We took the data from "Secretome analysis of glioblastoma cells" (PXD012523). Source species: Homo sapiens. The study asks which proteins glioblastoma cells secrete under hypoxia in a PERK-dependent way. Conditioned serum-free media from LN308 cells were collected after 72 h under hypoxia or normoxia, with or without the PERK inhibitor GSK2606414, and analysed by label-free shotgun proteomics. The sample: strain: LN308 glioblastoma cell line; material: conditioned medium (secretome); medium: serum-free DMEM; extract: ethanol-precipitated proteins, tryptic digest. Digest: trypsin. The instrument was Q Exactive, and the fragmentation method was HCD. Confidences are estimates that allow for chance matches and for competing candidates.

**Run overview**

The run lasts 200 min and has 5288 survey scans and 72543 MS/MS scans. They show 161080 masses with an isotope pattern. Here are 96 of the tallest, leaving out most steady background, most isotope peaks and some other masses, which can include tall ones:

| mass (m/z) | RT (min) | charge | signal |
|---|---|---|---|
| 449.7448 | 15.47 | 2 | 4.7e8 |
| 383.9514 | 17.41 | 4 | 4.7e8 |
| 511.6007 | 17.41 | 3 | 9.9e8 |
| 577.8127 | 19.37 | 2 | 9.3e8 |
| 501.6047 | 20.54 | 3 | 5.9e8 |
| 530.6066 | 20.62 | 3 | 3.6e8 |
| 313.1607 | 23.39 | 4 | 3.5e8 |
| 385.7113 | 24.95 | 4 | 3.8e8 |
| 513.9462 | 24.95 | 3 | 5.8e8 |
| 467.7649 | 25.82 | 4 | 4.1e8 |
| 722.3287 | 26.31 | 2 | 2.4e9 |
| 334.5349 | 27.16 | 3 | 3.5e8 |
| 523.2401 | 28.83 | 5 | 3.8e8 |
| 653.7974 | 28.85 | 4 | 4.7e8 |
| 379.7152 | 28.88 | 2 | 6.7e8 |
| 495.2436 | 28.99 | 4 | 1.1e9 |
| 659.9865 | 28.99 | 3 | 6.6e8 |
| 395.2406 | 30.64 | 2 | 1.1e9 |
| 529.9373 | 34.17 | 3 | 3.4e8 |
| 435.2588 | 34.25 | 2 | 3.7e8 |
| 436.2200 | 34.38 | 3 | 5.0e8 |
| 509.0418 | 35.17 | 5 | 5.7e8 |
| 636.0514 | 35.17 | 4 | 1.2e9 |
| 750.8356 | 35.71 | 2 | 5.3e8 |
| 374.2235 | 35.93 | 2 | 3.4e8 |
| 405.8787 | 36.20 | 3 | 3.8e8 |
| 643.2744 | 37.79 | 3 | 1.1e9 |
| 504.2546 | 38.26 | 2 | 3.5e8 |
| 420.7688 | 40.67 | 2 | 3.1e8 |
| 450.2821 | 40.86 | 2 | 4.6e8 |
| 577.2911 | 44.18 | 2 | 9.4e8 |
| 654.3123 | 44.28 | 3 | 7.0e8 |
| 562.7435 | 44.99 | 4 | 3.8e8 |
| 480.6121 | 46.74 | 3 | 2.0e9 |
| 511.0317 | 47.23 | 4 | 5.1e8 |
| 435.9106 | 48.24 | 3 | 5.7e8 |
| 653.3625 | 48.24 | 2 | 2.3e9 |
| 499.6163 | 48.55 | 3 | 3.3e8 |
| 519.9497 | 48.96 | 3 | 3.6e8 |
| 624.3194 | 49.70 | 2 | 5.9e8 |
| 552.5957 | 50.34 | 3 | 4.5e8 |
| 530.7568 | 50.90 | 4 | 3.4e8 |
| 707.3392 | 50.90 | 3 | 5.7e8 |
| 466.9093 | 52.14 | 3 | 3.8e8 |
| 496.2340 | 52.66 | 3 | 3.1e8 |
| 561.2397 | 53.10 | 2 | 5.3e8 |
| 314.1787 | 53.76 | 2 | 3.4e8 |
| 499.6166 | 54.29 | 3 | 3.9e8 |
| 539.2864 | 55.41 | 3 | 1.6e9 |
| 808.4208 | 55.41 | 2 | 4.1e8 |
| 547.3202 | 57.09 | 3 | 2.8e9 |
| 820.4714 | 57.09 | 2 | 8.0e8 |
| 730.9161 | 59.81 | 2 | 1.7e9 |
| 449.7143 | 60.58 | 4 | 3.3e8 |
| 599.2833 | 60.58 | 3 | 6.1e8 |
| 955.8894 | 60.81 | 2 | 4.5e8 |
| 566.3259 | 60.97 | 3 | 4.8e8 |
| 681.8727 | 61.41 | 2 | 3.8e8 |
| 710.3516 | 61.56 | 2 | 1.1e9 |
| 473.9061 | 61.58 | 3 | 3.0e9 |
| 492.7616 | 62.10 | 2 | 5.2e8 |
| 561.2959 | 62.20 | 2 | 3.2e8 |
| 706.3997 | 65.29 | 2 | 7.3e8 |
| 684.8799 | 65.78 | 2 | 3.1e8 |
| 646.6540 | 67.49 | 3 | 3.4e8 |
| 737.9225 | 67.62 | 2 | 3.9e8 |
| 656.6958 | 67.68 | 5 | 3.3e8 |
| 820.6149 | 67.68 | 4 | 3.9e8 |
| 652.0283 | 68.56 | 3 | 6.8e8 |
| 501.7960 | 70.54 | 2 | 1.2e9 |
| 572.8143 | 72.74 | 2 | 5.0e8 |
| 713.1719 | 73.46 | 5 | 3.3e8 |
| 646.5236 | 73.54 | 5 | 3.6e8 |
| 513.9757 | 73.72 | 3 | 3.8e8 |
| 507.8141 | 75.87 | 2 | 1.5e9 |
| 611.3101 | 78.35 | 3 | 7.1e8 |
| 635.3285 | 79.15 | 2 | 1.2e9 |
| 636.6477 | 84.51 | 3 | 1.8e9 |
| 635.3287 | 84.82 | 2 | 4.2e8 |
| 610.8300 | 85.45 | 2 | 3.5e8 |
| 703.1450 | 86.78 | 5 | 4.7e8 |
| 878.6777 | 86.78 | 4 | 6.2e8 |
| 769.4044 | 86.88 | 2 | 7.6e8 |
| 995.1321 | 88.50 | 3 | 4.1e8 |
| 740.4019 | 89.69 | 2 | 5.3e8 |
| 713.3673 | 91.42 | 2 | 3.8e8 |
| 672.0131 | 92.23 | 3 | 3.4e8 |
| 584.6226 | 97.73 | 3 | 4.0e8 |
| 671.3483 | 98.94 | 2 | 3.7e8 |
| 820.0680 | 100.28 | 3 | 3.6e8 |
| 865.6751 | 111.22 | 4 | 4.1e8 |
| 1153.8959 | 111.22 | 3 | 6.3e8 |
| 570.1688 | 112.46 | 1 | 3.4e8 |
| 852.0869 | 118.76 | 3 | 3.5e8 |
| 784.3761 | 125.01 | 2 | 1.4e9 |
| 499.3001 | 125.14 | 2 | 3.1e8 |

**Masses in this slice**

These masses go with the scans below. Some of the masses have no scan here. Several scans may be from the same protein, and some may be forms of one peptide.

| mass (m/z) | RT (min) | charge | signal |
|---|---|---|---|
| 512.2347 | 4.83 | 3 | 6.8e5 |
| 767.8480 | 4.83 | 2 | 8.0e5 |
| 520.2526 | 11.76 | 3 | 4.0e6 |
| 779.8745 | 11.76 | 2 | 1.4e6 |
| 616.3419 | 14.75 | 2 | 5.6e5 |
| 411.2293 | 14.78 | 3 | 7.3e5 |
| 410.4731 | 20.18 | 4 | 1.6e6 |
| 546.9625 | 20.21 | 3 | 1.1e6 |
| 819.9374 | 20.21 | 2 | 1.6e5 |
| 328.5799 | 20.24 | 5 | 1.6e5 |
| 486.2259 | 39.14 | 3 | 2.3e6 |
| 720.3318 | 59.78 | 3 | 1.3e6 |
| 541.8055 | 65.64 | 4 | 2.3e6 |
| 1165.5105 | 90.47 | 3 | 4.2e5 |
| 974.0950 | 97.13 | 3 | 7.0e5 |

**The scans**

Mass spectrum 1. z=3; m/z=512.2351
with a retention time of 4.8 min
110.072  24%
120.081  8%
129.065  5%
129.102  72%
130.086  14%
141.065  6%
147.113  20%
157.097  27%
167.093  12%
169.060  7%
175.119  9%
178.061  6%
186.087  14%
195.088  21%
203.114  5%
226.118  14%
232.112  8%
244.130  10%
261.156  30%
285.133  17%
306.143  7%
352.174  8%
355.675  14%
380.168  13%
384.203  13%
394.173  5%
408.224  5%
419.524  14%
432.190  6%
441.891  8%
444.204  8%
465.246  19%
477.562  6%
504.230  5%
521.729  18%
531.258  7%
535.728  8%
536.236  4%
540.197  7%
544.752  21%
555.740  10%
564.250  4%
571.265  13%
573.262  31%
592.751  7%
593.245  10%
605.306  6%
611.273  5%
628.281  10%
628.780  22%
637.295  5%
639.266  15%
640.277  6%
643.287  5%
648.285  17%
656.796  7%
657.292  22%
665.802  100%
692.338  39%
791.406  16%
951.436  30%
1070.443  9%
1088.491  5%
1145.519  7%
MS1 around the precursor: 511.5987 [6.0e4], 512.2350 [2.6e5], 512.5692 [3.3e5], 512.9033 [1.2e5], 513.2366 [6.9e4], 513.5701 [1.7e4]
Fragment matches: y(1) +K at 147.113; y(2) +N at 261.156; y(3) +F at 408.224; y(4) +G at 465.246; b(2) +VG at 157.097; b(6) at 639.266; b(10) at 1070.443; b(10) 2+ at 535.728; y(1)-NH3 at 130.086; y(2)-NH3 at 244.130; a(2) at 129.102; a(6) at 611.273; internal GQGH at 380.168; internal VSGM(+57.02) at 432.190; immonium H at 110.072; immonium F at 120.081
Candidate sequences:
1. VGQGHC(+57.02)VSGM(+57.02)GFNK [40%]
2. VGQGH(+57.02)C(+57.02)VSGMGFNK [20%]
3. (+57.02)-VGQGHC(+57.02)VSGMGFNK [15%]
The site of the modification is ambiguous.
Protein: Fibrillin-2 (FBN2, P35556), if the peptide is right

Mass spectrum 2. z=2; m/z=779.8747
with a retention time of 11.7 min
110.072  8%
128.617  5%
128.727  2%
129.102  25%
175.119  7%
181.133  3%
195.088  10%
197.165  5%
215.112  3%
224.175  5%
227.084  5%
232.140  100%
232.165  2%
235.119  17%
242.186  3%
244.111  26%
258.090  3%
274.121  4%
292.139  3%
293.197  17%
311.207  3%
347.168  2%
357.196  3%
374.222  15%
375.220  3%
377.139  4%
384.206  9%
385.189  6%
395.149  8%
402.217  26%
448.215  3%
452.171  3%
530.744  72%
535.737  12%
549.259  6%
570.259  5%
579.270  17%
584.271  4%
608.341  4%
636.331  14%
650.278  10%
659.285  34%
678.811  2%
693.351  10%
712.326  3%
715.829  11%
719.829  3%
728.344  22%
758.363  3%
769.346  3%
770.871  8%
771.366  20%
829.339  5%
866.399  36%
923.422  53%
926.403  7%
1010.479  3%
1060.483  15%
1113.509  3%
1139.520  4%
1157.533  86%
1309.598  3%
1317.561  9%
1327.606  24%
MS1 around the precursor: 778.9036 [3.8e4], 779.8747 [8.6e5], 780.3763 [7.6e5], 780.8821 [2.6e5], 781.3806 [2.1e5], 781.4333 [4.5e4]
Fragment matches: y(1) +R at 175.119; y(2) +G at 232.140; y(3) +D at 347.168; y(4) +T at 448.215; y(5) +T at 549.259; y(6) +Y at 712.326; y(7) +G at 769.346; y(8) +P at 866.399; y(9) +G at 923.422; y(10) +H at 1060.483; y(10) 2+ at 530.744; y(11) +P at 1157.533; y(11) 2+ at 579.270; y(12) +C(+57.02) at 1317.561; y(12) 2+ at 659.285; y(13) 2+ +I at 715.829; b(2) +KI at 242.186; b(3) +C(+57.02) at 402.217; b(5) +PH at 636.331; b(6) +G at 693.351; b(9) +PGY at 1010.479; b(12) +TTD at 1327.606; y(2)-NH3 at 215.112; y(11)-H2O at 1139.520; y(11)-H2O 2+ at 570.259; y(12)-H2O 2+ at 650.278; b(2)-H2O at 224.175; b(3)-H2O at 384.206; b(3)-NH3 at 385.189; b(12)-H2O at 1309.598; a(3) at 374.222; prec-H2O 2+ at 770.871; prec-NH3 2+ at 771.366; internal HG at 195.088; internal PH at 235.119; internal C(+57.02)P at 258.090; internal IC(+57.02) at 274.121; internal PHG at 292.139; internal C(+57.02)PH at 395.149; internal C(+57.02)PHG at 452.171; immonium H at 110.072
Candidate sequences:
1. KIC(+57.02)PHGPGYTTDGR [99%]
Protein: Fibrillin-2 (FBN2, P35556)

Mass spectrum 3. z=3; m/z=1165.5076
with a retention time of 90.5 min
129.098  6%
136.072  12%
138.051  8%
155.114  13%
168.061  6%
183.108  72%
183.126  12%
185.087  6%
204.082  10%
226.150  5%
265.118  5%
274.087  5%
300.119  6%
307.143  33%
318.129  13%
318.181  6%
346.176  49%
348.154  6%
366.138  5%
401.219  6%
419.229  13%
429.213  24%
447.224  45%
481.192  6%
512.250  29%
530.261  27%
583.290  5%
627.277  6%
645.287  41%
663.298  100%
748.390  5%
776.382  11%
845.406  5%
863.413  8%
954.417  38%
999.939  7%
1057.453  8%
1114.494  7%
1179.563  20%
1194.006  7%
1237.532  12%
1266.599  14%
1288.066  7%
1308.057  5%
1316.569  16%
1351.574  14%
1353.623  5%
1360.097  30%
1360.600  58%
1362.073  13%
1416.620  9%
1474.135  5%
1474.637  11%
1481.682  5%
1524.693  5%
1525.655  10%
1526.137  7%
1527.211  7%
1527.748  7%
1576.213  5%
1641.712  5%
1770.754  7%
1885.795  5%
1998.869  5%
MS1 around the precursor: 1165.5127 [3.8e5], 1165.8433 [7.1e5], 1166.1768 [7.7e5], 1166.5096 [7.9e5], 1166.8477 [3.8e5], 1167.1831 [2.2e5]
Fragment matches: y(2) +C(+57.02)K at 307.143; y(4) +YI at 583.290; y(7) +PC(+57.02)N at 954.417; y(9) +PK at 1179.563; y(10) +S at 1266.599; y(12) +SQ at 1481.682; y(13) +C(+57.02) at 1641.712; y(14) +E at 1770.754; y(15) +D at 1885.795; y(16) +L at 1998.869; y(16) 2+ at 999.939; y(17) 2+ +D at 1057.453; y(19) 2+ +C(+57.02)I at 1194.006; y(20) 2+ +S at 1237.532; y(22) 2+ +GT at 1316.569; y(24) 2+ +IS at 1416.620; y(25) 2+ +D at 1474.135; b(3) +(+26.02)-VGY at 346.176; b(4) +T at 447.224; b(6) +TD at 663.298; b(7) +I at 776.382; b(8) +S at 863.413; y(22)-NH3 2+ at 1308.057; y(23)-NH3 2+ at 1351.574; b(4)-H2O at 429.213; b(5)-H2O at 530.261; b(6)-H2O at 645.287; b(8)-H2O at 845.406; a(3) at 318.181; a(4) at 419.229; a(7) at 748.390; internal YT at 265.118; internal TTD-H2O at 300.119; internal TTD at 318.129; internal YTTD at 481.192; y(25) 2+ isotope at 1474.637
Candidate sequences:
1. (+26.02)-VGYTTDISGTSC(+57.02)IDLDEC(+57.02)SQSPKPC(+57.02)NYIC(+57.02)K [90%]
Protein: Fibrillin-2 (FBN2, P35556)

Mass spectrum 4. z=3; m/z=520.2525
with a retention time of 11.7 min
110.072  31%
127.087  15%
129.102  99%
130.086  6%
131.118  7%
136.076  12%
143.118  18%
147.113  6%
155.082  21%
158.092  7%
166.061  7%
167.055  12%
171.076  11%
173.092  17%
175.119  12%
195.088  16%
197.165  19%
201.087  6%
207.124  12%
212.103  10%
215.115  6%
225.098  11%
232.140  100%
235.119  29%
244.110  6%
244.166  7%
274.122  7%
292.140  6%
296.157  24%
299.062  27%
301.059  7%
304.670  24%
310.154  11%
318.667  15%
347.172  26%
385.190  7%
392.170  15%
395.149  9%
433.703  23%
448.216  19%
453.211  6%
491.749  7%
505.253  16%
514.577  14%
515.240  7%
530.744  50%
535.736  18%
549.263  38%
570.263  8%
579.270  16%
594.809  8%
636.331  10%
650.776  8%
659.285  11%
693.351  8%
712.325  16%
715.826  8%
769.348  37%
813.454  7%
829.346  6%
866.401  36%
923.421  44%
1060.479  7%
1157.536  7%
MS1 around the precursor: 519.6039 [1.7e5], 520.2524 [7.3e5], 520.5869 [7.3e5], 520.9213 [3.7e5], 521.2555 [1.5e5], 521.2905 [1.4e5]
Same neutral mass as scan 2, in a different charge state and at about the same time. Shared peaks include that scan's y(8), y(9), y(10), y(10) 2+, y(11), y(11) 2+, y(12) 2+ and y(13) 2+.
Fragment matches: y(1) +R at 175.119; y(2) +G at 232.140; y(4) +TD at 448.216; y(5) +T at 549.263; y(6) +Y at 712.325; y(7) +G at 769.348; y(8) +P at 866.401; y(8) 2+ at 433.703; y(9) +G at 923.421; y(10) +H at 1060.479; y(10) 2+ at 530.744; y(11) +P at 1157.536; y(11) 2+ at 579.270; y(12) 2+ +C(+57.02) at 659.285; y(13) 2+ +I at 715.826; b(5) at 636.331; b(5) 2+ at 318.667; b(6) +G at 693.351; y(1)-NH3 at 158.092; y(2)-NH3 at 215.115; y(9)-H2O 2+ at 453.211; y(11)-H2O 2+ at 570.263; y(12)-NH3 2+ at 650.776; b(3)-NH3 at 385.190; b(5)-NH3 2+ at 310.154; prec-NH3 3+ at 514.577; internal GP-CO at 127.087; internal GP at 155.082; internal HG at 195.088; internal PH-CO at 207.124; internal GPG at 212.103; internal PH at 235.119; internal IC(+57.02) at 274.122; internal PHG at 292.140; internal C(+57.02)PH at 395.149; immonium H at 110.072; immonium Y at 136.076
Candidate sequences:
1. KIC(+57.02)PHGPGYTTDGR [99%]
Protein: Fibrillin-2 (FBN2, P35556)

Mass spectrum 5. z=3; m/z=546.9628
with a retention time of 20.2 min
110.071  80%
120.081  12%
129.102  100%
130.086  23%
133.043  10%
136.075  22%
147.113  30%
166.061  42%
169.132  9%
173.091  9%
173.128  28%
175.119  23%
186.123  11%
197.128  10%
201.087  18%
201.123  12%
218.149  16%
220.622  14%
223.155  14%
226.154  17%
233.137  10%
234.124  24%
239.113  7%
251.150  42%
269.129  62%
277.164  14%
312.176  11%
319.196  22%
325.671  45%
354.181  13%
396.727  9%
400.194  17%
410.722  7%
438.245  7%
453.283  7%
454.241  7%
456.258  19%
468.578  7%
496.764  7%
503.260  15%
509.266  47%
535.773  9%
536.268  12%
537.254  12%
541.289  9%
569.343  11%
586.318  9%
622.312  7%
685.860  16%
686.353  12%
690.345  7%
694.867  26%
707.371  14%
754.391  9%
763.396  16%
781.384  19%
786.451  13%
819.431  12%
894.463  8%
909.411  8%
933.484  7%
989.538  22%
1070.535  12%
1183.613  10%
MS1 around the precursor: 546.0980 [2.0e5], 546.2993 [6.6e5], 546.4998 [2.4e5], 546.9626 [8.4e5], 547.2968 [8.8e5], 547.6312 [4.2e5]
Fragment matches: y(1) +K at 147.113; y(2) +A at 218.149; y(3) +T at 319.196; y(4) +H at 456.258; y(5) +L at 569.343; y(7) +SY at 819.431; y(9) +GL at 989.538; y(12) 2+ +QRN(+0.98) at 694.867; y(13) 2+ +H at 763.396; y(13) 3+ at 509.266; b(2) +IH at 251.150; b(5) 2+ +QRN(+0.98) at 325.671; b(6) 2+ +G at 354.181; b(7) 2+ +L at 410.722; b(8) 2+ +S at 454.241; b(9) +Y at 1070.535; b(9) 2+ at 535.773; b(10) +L at 1183.613; y(1)-H2O at 129.102; y(1)-NH3 at 130.086; y(2)-NH3 at 201.123; y(4)-H2O at 438.245; y(12)-H2O 2+ at 685.860; y(12)-NH3 2+ at 686.353; y(13)-H2O 2+ at 754.391; b(2)-H2O at 233.137; a(2) at 223.155; prec-NH3 3+ at 541.289; internal TA at 173.091; internal HT at 239.113; internal QRN(+0.98) at 400.194; internal HQRN(+0.98) at 537.254; immonium H at 110.071; immonium Y at 136.075
Candidate sequences:
1. IHQRN(+0.98)GLSYLHTAK [98%]
Protein: Fibrillin-2 (FBN2, P35556)

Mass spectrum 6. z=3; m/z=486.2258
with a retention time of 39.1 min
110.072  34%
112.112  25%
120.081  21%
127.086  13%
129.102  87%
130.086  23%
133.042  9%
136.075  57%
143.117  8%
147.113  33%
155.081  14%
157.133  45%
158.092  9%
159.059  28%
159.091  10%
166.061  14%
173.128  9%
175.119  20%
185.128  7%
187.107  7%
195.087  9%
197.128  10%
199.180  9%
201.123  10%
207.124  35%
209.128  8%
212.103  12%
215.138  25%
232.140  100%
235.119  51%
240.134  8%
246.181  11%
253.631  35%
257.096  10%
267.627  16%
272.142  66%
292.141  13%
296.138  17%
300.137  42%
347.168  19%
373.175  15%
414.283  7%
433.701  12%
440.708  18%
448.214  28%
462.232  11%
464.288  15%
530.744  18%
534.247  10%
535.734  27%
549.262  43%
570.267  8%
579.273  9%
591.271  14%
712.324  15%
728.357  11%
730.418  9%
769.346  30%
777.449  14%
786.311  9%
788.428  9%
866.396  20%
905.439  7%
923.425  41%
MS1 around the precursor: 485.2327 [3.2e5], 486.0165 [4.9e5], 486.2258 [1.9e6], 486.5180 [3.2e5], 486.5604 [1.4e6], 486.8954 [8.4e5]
Against scan 2, this peptide measures about 102.08 Da lighter. Shared peaks include scan 2's y(4), y(5), y(6), y(7), y(8), y(9), y(10) 2+ and y(11) 2+. Moved by the same mass: scan 2's b(3) to 300.137 (b(2) here), b(5) to 534.247 (b(4) here), b(6) to 591.271 (b(5) here).
Fragment matches: y(1) +R at 175.119; y(2) +G at 232.140; y(3) +D at 347.168; y(4) +T at 448.214; y(5) +T at 549.262; y(6) +Y at 712.324; y(7) +G at 769.346; y(8) +P at 866.396; y(8) 2+ at 433.701; y(9) +G at 923.425; y(10) 2+ +H at 530.744; y(11) 2+ +P at 579.273; b(2) +(+26.02)-IC(+57.02) at 300.137; b(4) +PH at 534.247; b(4) 2+ at 267.627; b(5) +G at 591.271; b(5) 2+ at 296.138; b(7) 2+ +PG at 373.175; y(1)-NH3 at 158.092; y(11)-H2O 2+ at 570.267; a(1) at 112.112; a(2) at 272.142; internal GP-CO at 127.086; internal GP at 155.081; internal HG at 195.087; internal PH-CO at 207.124; internal GPG at 212.103; internal PH at 235.119; internal PHG at 292.141; immonium H at 110.072; immonium C(cam) at 133.042; immonium Y at 136.075
Candidate sequences:
1. (+26.02)-IC(+57.02)PHGPGYTTDGR [85%]
Protein: Fibrillin-2 (FBN2, P35556)

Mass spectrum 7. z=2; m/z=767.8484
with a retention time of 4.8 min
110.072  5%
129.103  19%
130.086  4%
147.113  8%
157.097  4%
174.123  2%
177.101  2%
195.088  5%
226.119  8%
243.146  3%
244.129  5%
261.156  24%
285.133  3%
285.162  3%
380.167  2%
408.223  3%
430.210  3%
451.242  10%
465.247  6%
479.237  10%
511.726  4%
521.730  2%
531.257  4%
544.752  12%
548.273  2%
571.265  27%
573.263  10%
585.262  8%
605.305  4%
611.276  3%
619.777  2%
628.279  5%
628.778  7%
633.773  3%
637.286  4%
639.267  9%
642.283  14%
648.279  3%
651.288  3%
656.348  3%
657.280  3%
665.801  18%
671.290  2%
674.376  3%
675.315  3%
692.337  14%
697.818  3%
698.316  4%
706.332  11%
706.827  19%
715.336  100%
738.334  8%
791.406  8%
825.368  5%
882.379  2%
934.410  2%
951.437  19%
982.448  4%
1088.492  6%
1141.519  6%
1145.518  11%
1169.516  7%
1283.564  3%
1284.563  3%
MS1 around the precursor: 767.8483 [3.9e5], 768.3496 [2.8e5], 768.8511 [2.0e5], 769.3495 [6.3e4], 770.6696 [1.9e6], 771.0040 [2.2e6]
Fragment matches: y(1) +K at 147.113; y(2) +N at 261.156; y(3) +F at 408.223; y(4) +G at 465.247; b(2) +VG at 157.097; b(5) +QGH at 479.237; b(6) +C(+57.02) at 639.267; b(7) +V at 738.334; b(8) +S at 825.368; y(1)-NH3 at 130.086; y(2)-H2O at 243.146; y(2)-NH3 at 244.129; a(2) at 129.103; a(5) at 451.242; a(6) at 611.276; internal GQGH at 380.167; immonium H at 110.072
Candidate sequences:
1. VGQGHC(+57.02)VSGM(+57.02)GFNK [75%]
Protein: Fibrillin-2 (FBN2, P35556), if the peptide is right

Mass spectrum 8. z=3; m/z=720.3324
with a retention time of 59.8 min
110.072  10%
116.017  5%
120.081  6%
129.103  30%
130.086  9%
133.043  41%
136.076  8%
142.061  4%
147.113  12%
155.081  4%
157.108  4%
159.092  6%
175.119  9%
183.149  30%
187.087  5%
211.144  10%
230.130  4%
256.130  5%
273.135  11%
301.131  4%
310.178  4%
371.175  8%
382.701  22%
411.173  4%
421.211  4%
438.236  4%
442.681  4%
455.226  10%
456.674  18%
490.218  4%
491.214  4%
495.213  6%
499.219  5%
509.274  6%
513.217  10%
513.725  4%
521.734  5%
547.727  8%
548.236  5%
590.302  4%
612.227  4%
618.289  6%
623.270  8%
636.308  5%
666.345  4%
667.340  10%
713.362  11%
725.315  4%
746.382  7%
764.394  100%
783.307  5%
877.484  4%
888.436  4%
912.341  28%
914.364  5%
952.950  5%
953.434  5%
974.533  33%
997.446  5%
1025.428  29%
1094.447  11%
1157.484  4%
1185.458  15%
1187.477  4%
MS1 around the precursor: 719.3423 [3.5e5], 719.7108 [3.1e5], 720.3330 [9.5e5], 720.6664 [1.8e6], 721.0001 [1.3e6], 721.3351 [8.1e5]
Fragment matches: y(1) +K at 147.113; y(2) +Y at 310.178; y(3) +Q at 438.236; y(4) +A at 509.274; y(6) +GT at 667.340; y(7) +P at 764.394; y(7) 2+ at 382.701; y(8) +L at 877.484; y(9) +P at 974.533; b(2) +(+57.02)-GW at 301.131; b(4) +GH at 495.213; b(5) +Q at 623.270; b(6) +C(+57.02) at 783.307; b(7) +E at 912.341; b(7) 2+ at 456.674; b(8) +L at 1025.428; b(8) 2+ at 513.217; b(9) +C(+57.02) at 1185.458; y(1)-H2O at 129.103; y(1)-NH3 at 130.086; y(3)-NH3 at 421.211; y(7)-H2O at 746.382; a(2) at 273.135; internal PG at 155.081; internal PL-CO at 183.149; internal PL at 211.144; internal PGT at 256.130; internal LC(+57.02)P at 371.175; internal PGTAQ at 455.226; internal PGTAQY at 618.289; immonium H at 110.072; immonium C(cam) at 133.043; immonium Y at 136.076; immonium W at 159.092
Candidate sequences:
1. (+57.02)-GWGHQC(+57.02)ELC(+57.02)PLPGTAQYK [60%]
2. GWGH(+57.02)QC(+57.02)ELC(+57.02)PLPGTAQYK [10%]
The site of the modification is ambiguous.
Protein: Fibrillin-2 (FBN2, P35556), if the peptide is right

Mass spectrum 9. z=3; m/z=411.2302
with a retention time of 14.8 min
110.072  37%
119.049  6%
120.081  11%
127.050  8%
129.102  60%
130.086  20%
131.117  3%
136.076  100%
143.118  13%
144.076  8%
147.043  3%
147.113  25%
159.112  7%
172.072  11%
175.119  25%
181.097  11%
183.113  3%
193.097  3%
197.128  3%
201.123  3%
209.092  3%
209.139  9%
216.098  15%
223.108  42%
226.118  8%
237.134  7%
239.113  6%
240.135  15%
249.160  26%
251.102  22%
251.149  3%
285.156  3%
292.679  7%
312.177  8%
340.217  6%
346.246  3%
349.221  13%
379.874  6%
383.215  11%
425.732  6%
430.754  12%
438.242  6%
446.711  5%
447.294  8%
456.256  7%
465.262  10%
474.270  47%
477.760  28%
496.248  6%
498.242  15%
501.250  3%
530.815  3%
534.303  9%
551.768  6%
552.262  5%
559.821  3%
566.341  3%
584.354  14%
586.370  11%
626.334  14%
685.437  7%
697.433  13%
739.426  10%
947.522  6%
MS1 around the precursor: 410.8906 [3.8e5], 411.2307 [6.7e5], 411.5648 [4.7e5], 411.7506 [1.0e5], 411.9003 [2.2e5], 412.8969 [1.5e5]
Fragment matches: y(1) +K at 147.113; y(3) +AK at 346.246; y(4) +T at 447.294; y(5) +H at 584.354; y(5) 2+ at 292.679; y(6) +L at 697.433; y(6) 2+ at 349.221; y(7) 2+ +Y at 430.754; y(8) +S at 947.522; y(8) 2+ at 474.270; y(9) 2+ +L at 530.815; b(2) +NG at 172.072; b(3) +L at 285.156; y(1)-H2O at 129.102; y(1)-NH3 at 130.086; y(5)-H2O at 566.341; y(6)-H2O 2+ at 340.217; y(8)-H2O 2+ at 465.262; a(2) at 144.076; internal LS-H2O at 183.113; internal LS at 201.123; internal SY-CO at 223.108; internal HT at 239.113; internal SY at 251.102; internal LH at 251.149; immonium H at 110.072; immonium Y at 136.076
Candidate sequences:
1. NGLSYLHTAKK [99%]
Protein: Fibrillin-2 (FBN2, P35556)

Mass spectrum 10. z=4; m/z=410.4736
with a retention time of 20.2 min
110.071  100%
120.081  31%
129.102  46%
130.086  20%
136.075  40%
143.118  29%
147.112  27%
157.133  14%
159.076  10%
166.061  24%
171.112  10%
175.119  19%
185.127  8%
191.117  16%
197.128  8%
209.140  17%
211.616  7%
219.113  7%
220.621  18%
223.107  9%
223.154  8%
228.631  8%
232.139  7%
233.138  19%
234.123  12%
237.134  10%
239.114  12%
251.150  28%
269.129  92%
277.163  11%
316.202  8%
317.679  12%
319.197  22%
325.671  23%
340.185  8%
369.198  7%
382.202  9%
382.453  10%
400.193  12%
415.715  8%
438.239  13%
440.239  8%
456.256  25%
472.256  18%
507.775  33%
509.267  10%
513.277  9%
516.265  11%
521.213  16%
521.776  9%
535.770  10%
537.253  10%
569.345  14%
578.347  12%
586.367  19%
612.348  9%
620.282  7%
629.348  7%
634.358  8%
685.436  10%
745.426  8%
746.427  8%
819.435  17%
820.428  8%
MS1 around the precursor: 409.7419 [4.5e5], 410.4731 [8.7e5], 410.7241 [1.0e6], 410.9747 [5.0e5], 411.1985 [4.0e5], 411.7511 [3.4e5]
Same neutral mass as scan 5, in a different charge state and at about the same time. Recurring here: that scan's b(5) 2+, b(9) 2+, y(1), y(3), y(4), y(5), y(7) and y(13) 3+.
Fragment matches: y(1) +K at 147.112; y(3) +TA at 319.197; y(4) +H at 456.256; y(4) 2+ at 228.631; y(5) +L at 569.345; y(7) +SY at 819.435; y(13) 3+ at 509.267; y(13) 4+ at 382.202; b(2) +IH at 251.150; b(5) 2+ +QRN(+0.98) at 325.671; b(9) 2+ at 535.770; y(1)-H2O at 129.102; y(1)-NH3 at 130.086; b(2)-H2O at 233.138; a(2) at 223.154; internal QRN(+0.98) at 400.193; internal HQRN(+0.98) at 537.253; immonium H at 110.071; immonium Y at 136.075; y(13) 4+ isotope at 382.453
Candidate sequences:
1. IHQRN(+0.98)GLSYLHTAK [95%]
Protein: Fibrillin-2 (FBN2, P35556)

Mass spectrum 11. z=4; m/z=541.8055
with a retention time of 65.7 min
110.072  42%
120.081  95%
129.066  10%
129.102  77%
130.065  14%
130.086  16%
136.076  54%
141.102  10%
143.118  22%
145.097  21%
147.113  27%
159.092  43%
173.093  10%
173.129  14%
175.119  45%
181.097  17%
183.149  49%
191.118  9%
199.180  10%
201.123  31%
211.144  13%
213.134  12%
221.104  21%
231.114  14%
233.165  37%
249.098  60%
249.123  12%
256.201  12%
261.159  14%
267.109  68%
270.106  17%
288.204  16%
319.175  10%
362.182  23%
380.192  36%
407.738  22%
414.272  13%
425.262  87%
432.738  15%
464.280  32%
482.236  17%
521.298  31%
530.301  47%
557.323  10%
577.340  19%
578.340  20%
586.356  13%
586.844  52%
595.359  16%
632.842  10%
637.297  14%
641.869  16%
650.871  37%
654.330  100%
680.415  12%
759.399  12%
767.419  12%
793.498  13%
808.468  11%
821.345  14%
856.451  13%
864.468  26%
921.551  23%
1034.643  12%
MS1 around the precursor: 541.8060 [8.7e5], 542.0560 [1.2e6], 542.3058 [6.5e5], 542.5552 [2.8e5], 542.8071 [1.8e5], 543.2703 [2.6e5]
Fragment matches: y(1) +R at 175.119; y(2) +I at 288.204; y(3) +H at 425.262; y(3) 2+ at 213.134; y(5) +NN(+0.98) at 654.330; y(6) +L at 767.419; y(7) +P at 864.468; y(7) 2+ at 432.738; b(2) +EH at 267.109; b(3) +I at 380.192; b(9) 2+ at 530.301; b(10) 2+ +I at 586.844; b(11) 2+ +Q at 650.871; b(2)-H2O at 249.098; b(3)-H2O at 362.182; b(9)-H2O 2+ at 521.298; b(11)-H2O 2+ at 641.869; internal PL-CO at 183.149; internal PL at 211.144; immonium H at 110.072
Candidate sequences:
1. EHILELRPAIQPLNN(+0.98)HIR [75%]
2. EHILELRPAIQPLN(+0.98)NHIR [25%]
The site of the modification is ambiguous.
Protein: Fibrillin-2 (FBN2, P35556)

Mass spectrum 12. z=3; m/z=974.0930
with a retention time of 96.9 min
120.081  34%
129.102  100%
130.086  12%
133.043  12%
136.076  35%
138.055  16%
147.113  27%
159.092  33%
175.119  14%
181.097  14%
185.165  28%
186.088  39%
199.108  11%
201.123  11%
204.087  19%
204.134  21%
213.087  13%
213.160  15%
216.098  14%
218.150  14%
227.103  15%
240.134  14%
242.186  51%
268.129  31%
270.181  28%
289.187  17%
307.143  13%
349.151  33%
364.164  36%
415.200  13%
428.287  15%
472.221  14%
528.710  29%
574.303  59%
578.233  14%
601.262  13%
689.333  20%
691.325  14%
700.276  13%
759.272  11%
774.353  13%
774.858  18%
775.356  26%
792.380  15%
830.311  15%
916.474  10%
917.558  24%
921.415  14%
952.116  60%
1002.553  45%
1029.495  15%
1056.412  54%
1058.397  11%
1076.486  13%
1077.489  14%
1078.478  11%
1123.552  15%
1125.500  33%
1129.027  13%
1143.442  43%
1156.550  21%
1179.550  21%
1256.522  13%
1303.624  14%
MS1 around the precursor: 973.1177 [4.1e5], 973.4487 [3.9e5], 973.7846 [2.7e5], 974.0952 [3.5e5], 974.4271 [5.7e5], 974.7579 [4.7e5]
Fragment matches: y(1) +K at 147.113; y(2) +C(+57.02) at 307.143; y(6) at 830.311; y(8) +PE at 1056.412; y(8) 2+ at 528.710; y(9) +S at 1143.442; y(10) +L at 1256.522; b(2) +GQ at 186.088; b(3) +Y at 349.151; y(1)-H2O at 129.102; y(1)-NH3 at 130.086; immonium C(cam) at 133.043; immonium Y at 136.076
Candidate sequences:
1. GQYLSLDTEVDEENALSPEAC(+57.02)YEC(+57.02)K [90%]
Protein: Fibrillin-2 (FBN2, P35556)

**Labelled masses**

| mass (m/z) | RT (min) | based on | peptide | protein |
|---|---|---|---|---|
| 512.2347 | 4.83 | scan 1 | VGQGHC(+57.02)VSGM(+57.02)GFNK (only a guess) | FBN2, if the peptide is right |
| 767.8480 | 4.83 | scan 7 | VGQGHC(+57.02)VSGM(+57.02)GFNK (uncertain) | FBN2, if the peptide is right |
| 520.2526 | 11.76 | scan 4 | KIC(+57.02)PHGPGYTTDGR | FBN2 |
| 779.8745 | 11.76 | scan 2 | KIC(+57.02)PHGPGYTTDGR | FBN2 |
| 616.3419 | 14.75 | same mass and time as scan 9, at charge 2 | NGLSYLHTAKK | FBN2 |
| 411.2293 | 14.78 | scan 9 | NGLSYLHTAKK | FBN2 |
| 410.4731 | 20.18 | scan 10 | IHQRN(+0.98)GLSYLHTAK | FBN2 |
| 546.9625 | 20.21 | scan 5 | IHQRN(+0.98)GLSYLHTAK | FBN2 |
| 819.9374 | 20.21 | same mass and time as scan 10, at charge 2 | IHQRN(+0.98)GLSYLHTAK | FBN2 |
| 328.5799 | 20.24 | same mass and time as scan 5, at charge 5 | IHQRN(+0.98)GLSYLHTAK | FBN2 |
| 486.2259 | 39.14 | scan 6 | (+26.02)-IC(+57.02)PHGPGYTTDGR | FBN2 |
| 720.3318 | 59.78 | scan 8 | (+57.02)-GWGHQC(+57.02)ELC(+57.02)PLPGTAQYK (uncertain) | FBN2, if the peptide is right |
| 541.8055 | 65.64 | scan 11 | EHILELRPAIQPLNN(+0.98)HIR (site uncertain) | FBN2 |
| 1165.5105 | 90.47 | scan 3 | (+26.02)-VGYTTDISGTSC(+57.02)IDLDEC(+57.02)SQSPKPC(+57.02)NYIC(+57.02)K | FBN2 |
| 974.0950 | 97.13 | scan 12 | GQYLSLDTEVDEENALSPEAC(+57.02)YEC(+57.02)K | FBN2 |

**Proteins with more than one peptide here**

- Scans 2, 3, 4, 5, 6, 9, 10, 11 and 12: 7 peptides of Fibrillin-2 (FBN2, P35556). These scans cover residues 2435-2448, 2478-2507, 2742-2766, 2816-2833 and 2847-2861 of its 2912 residues. Scans 1, 7 and 8 may belong here too.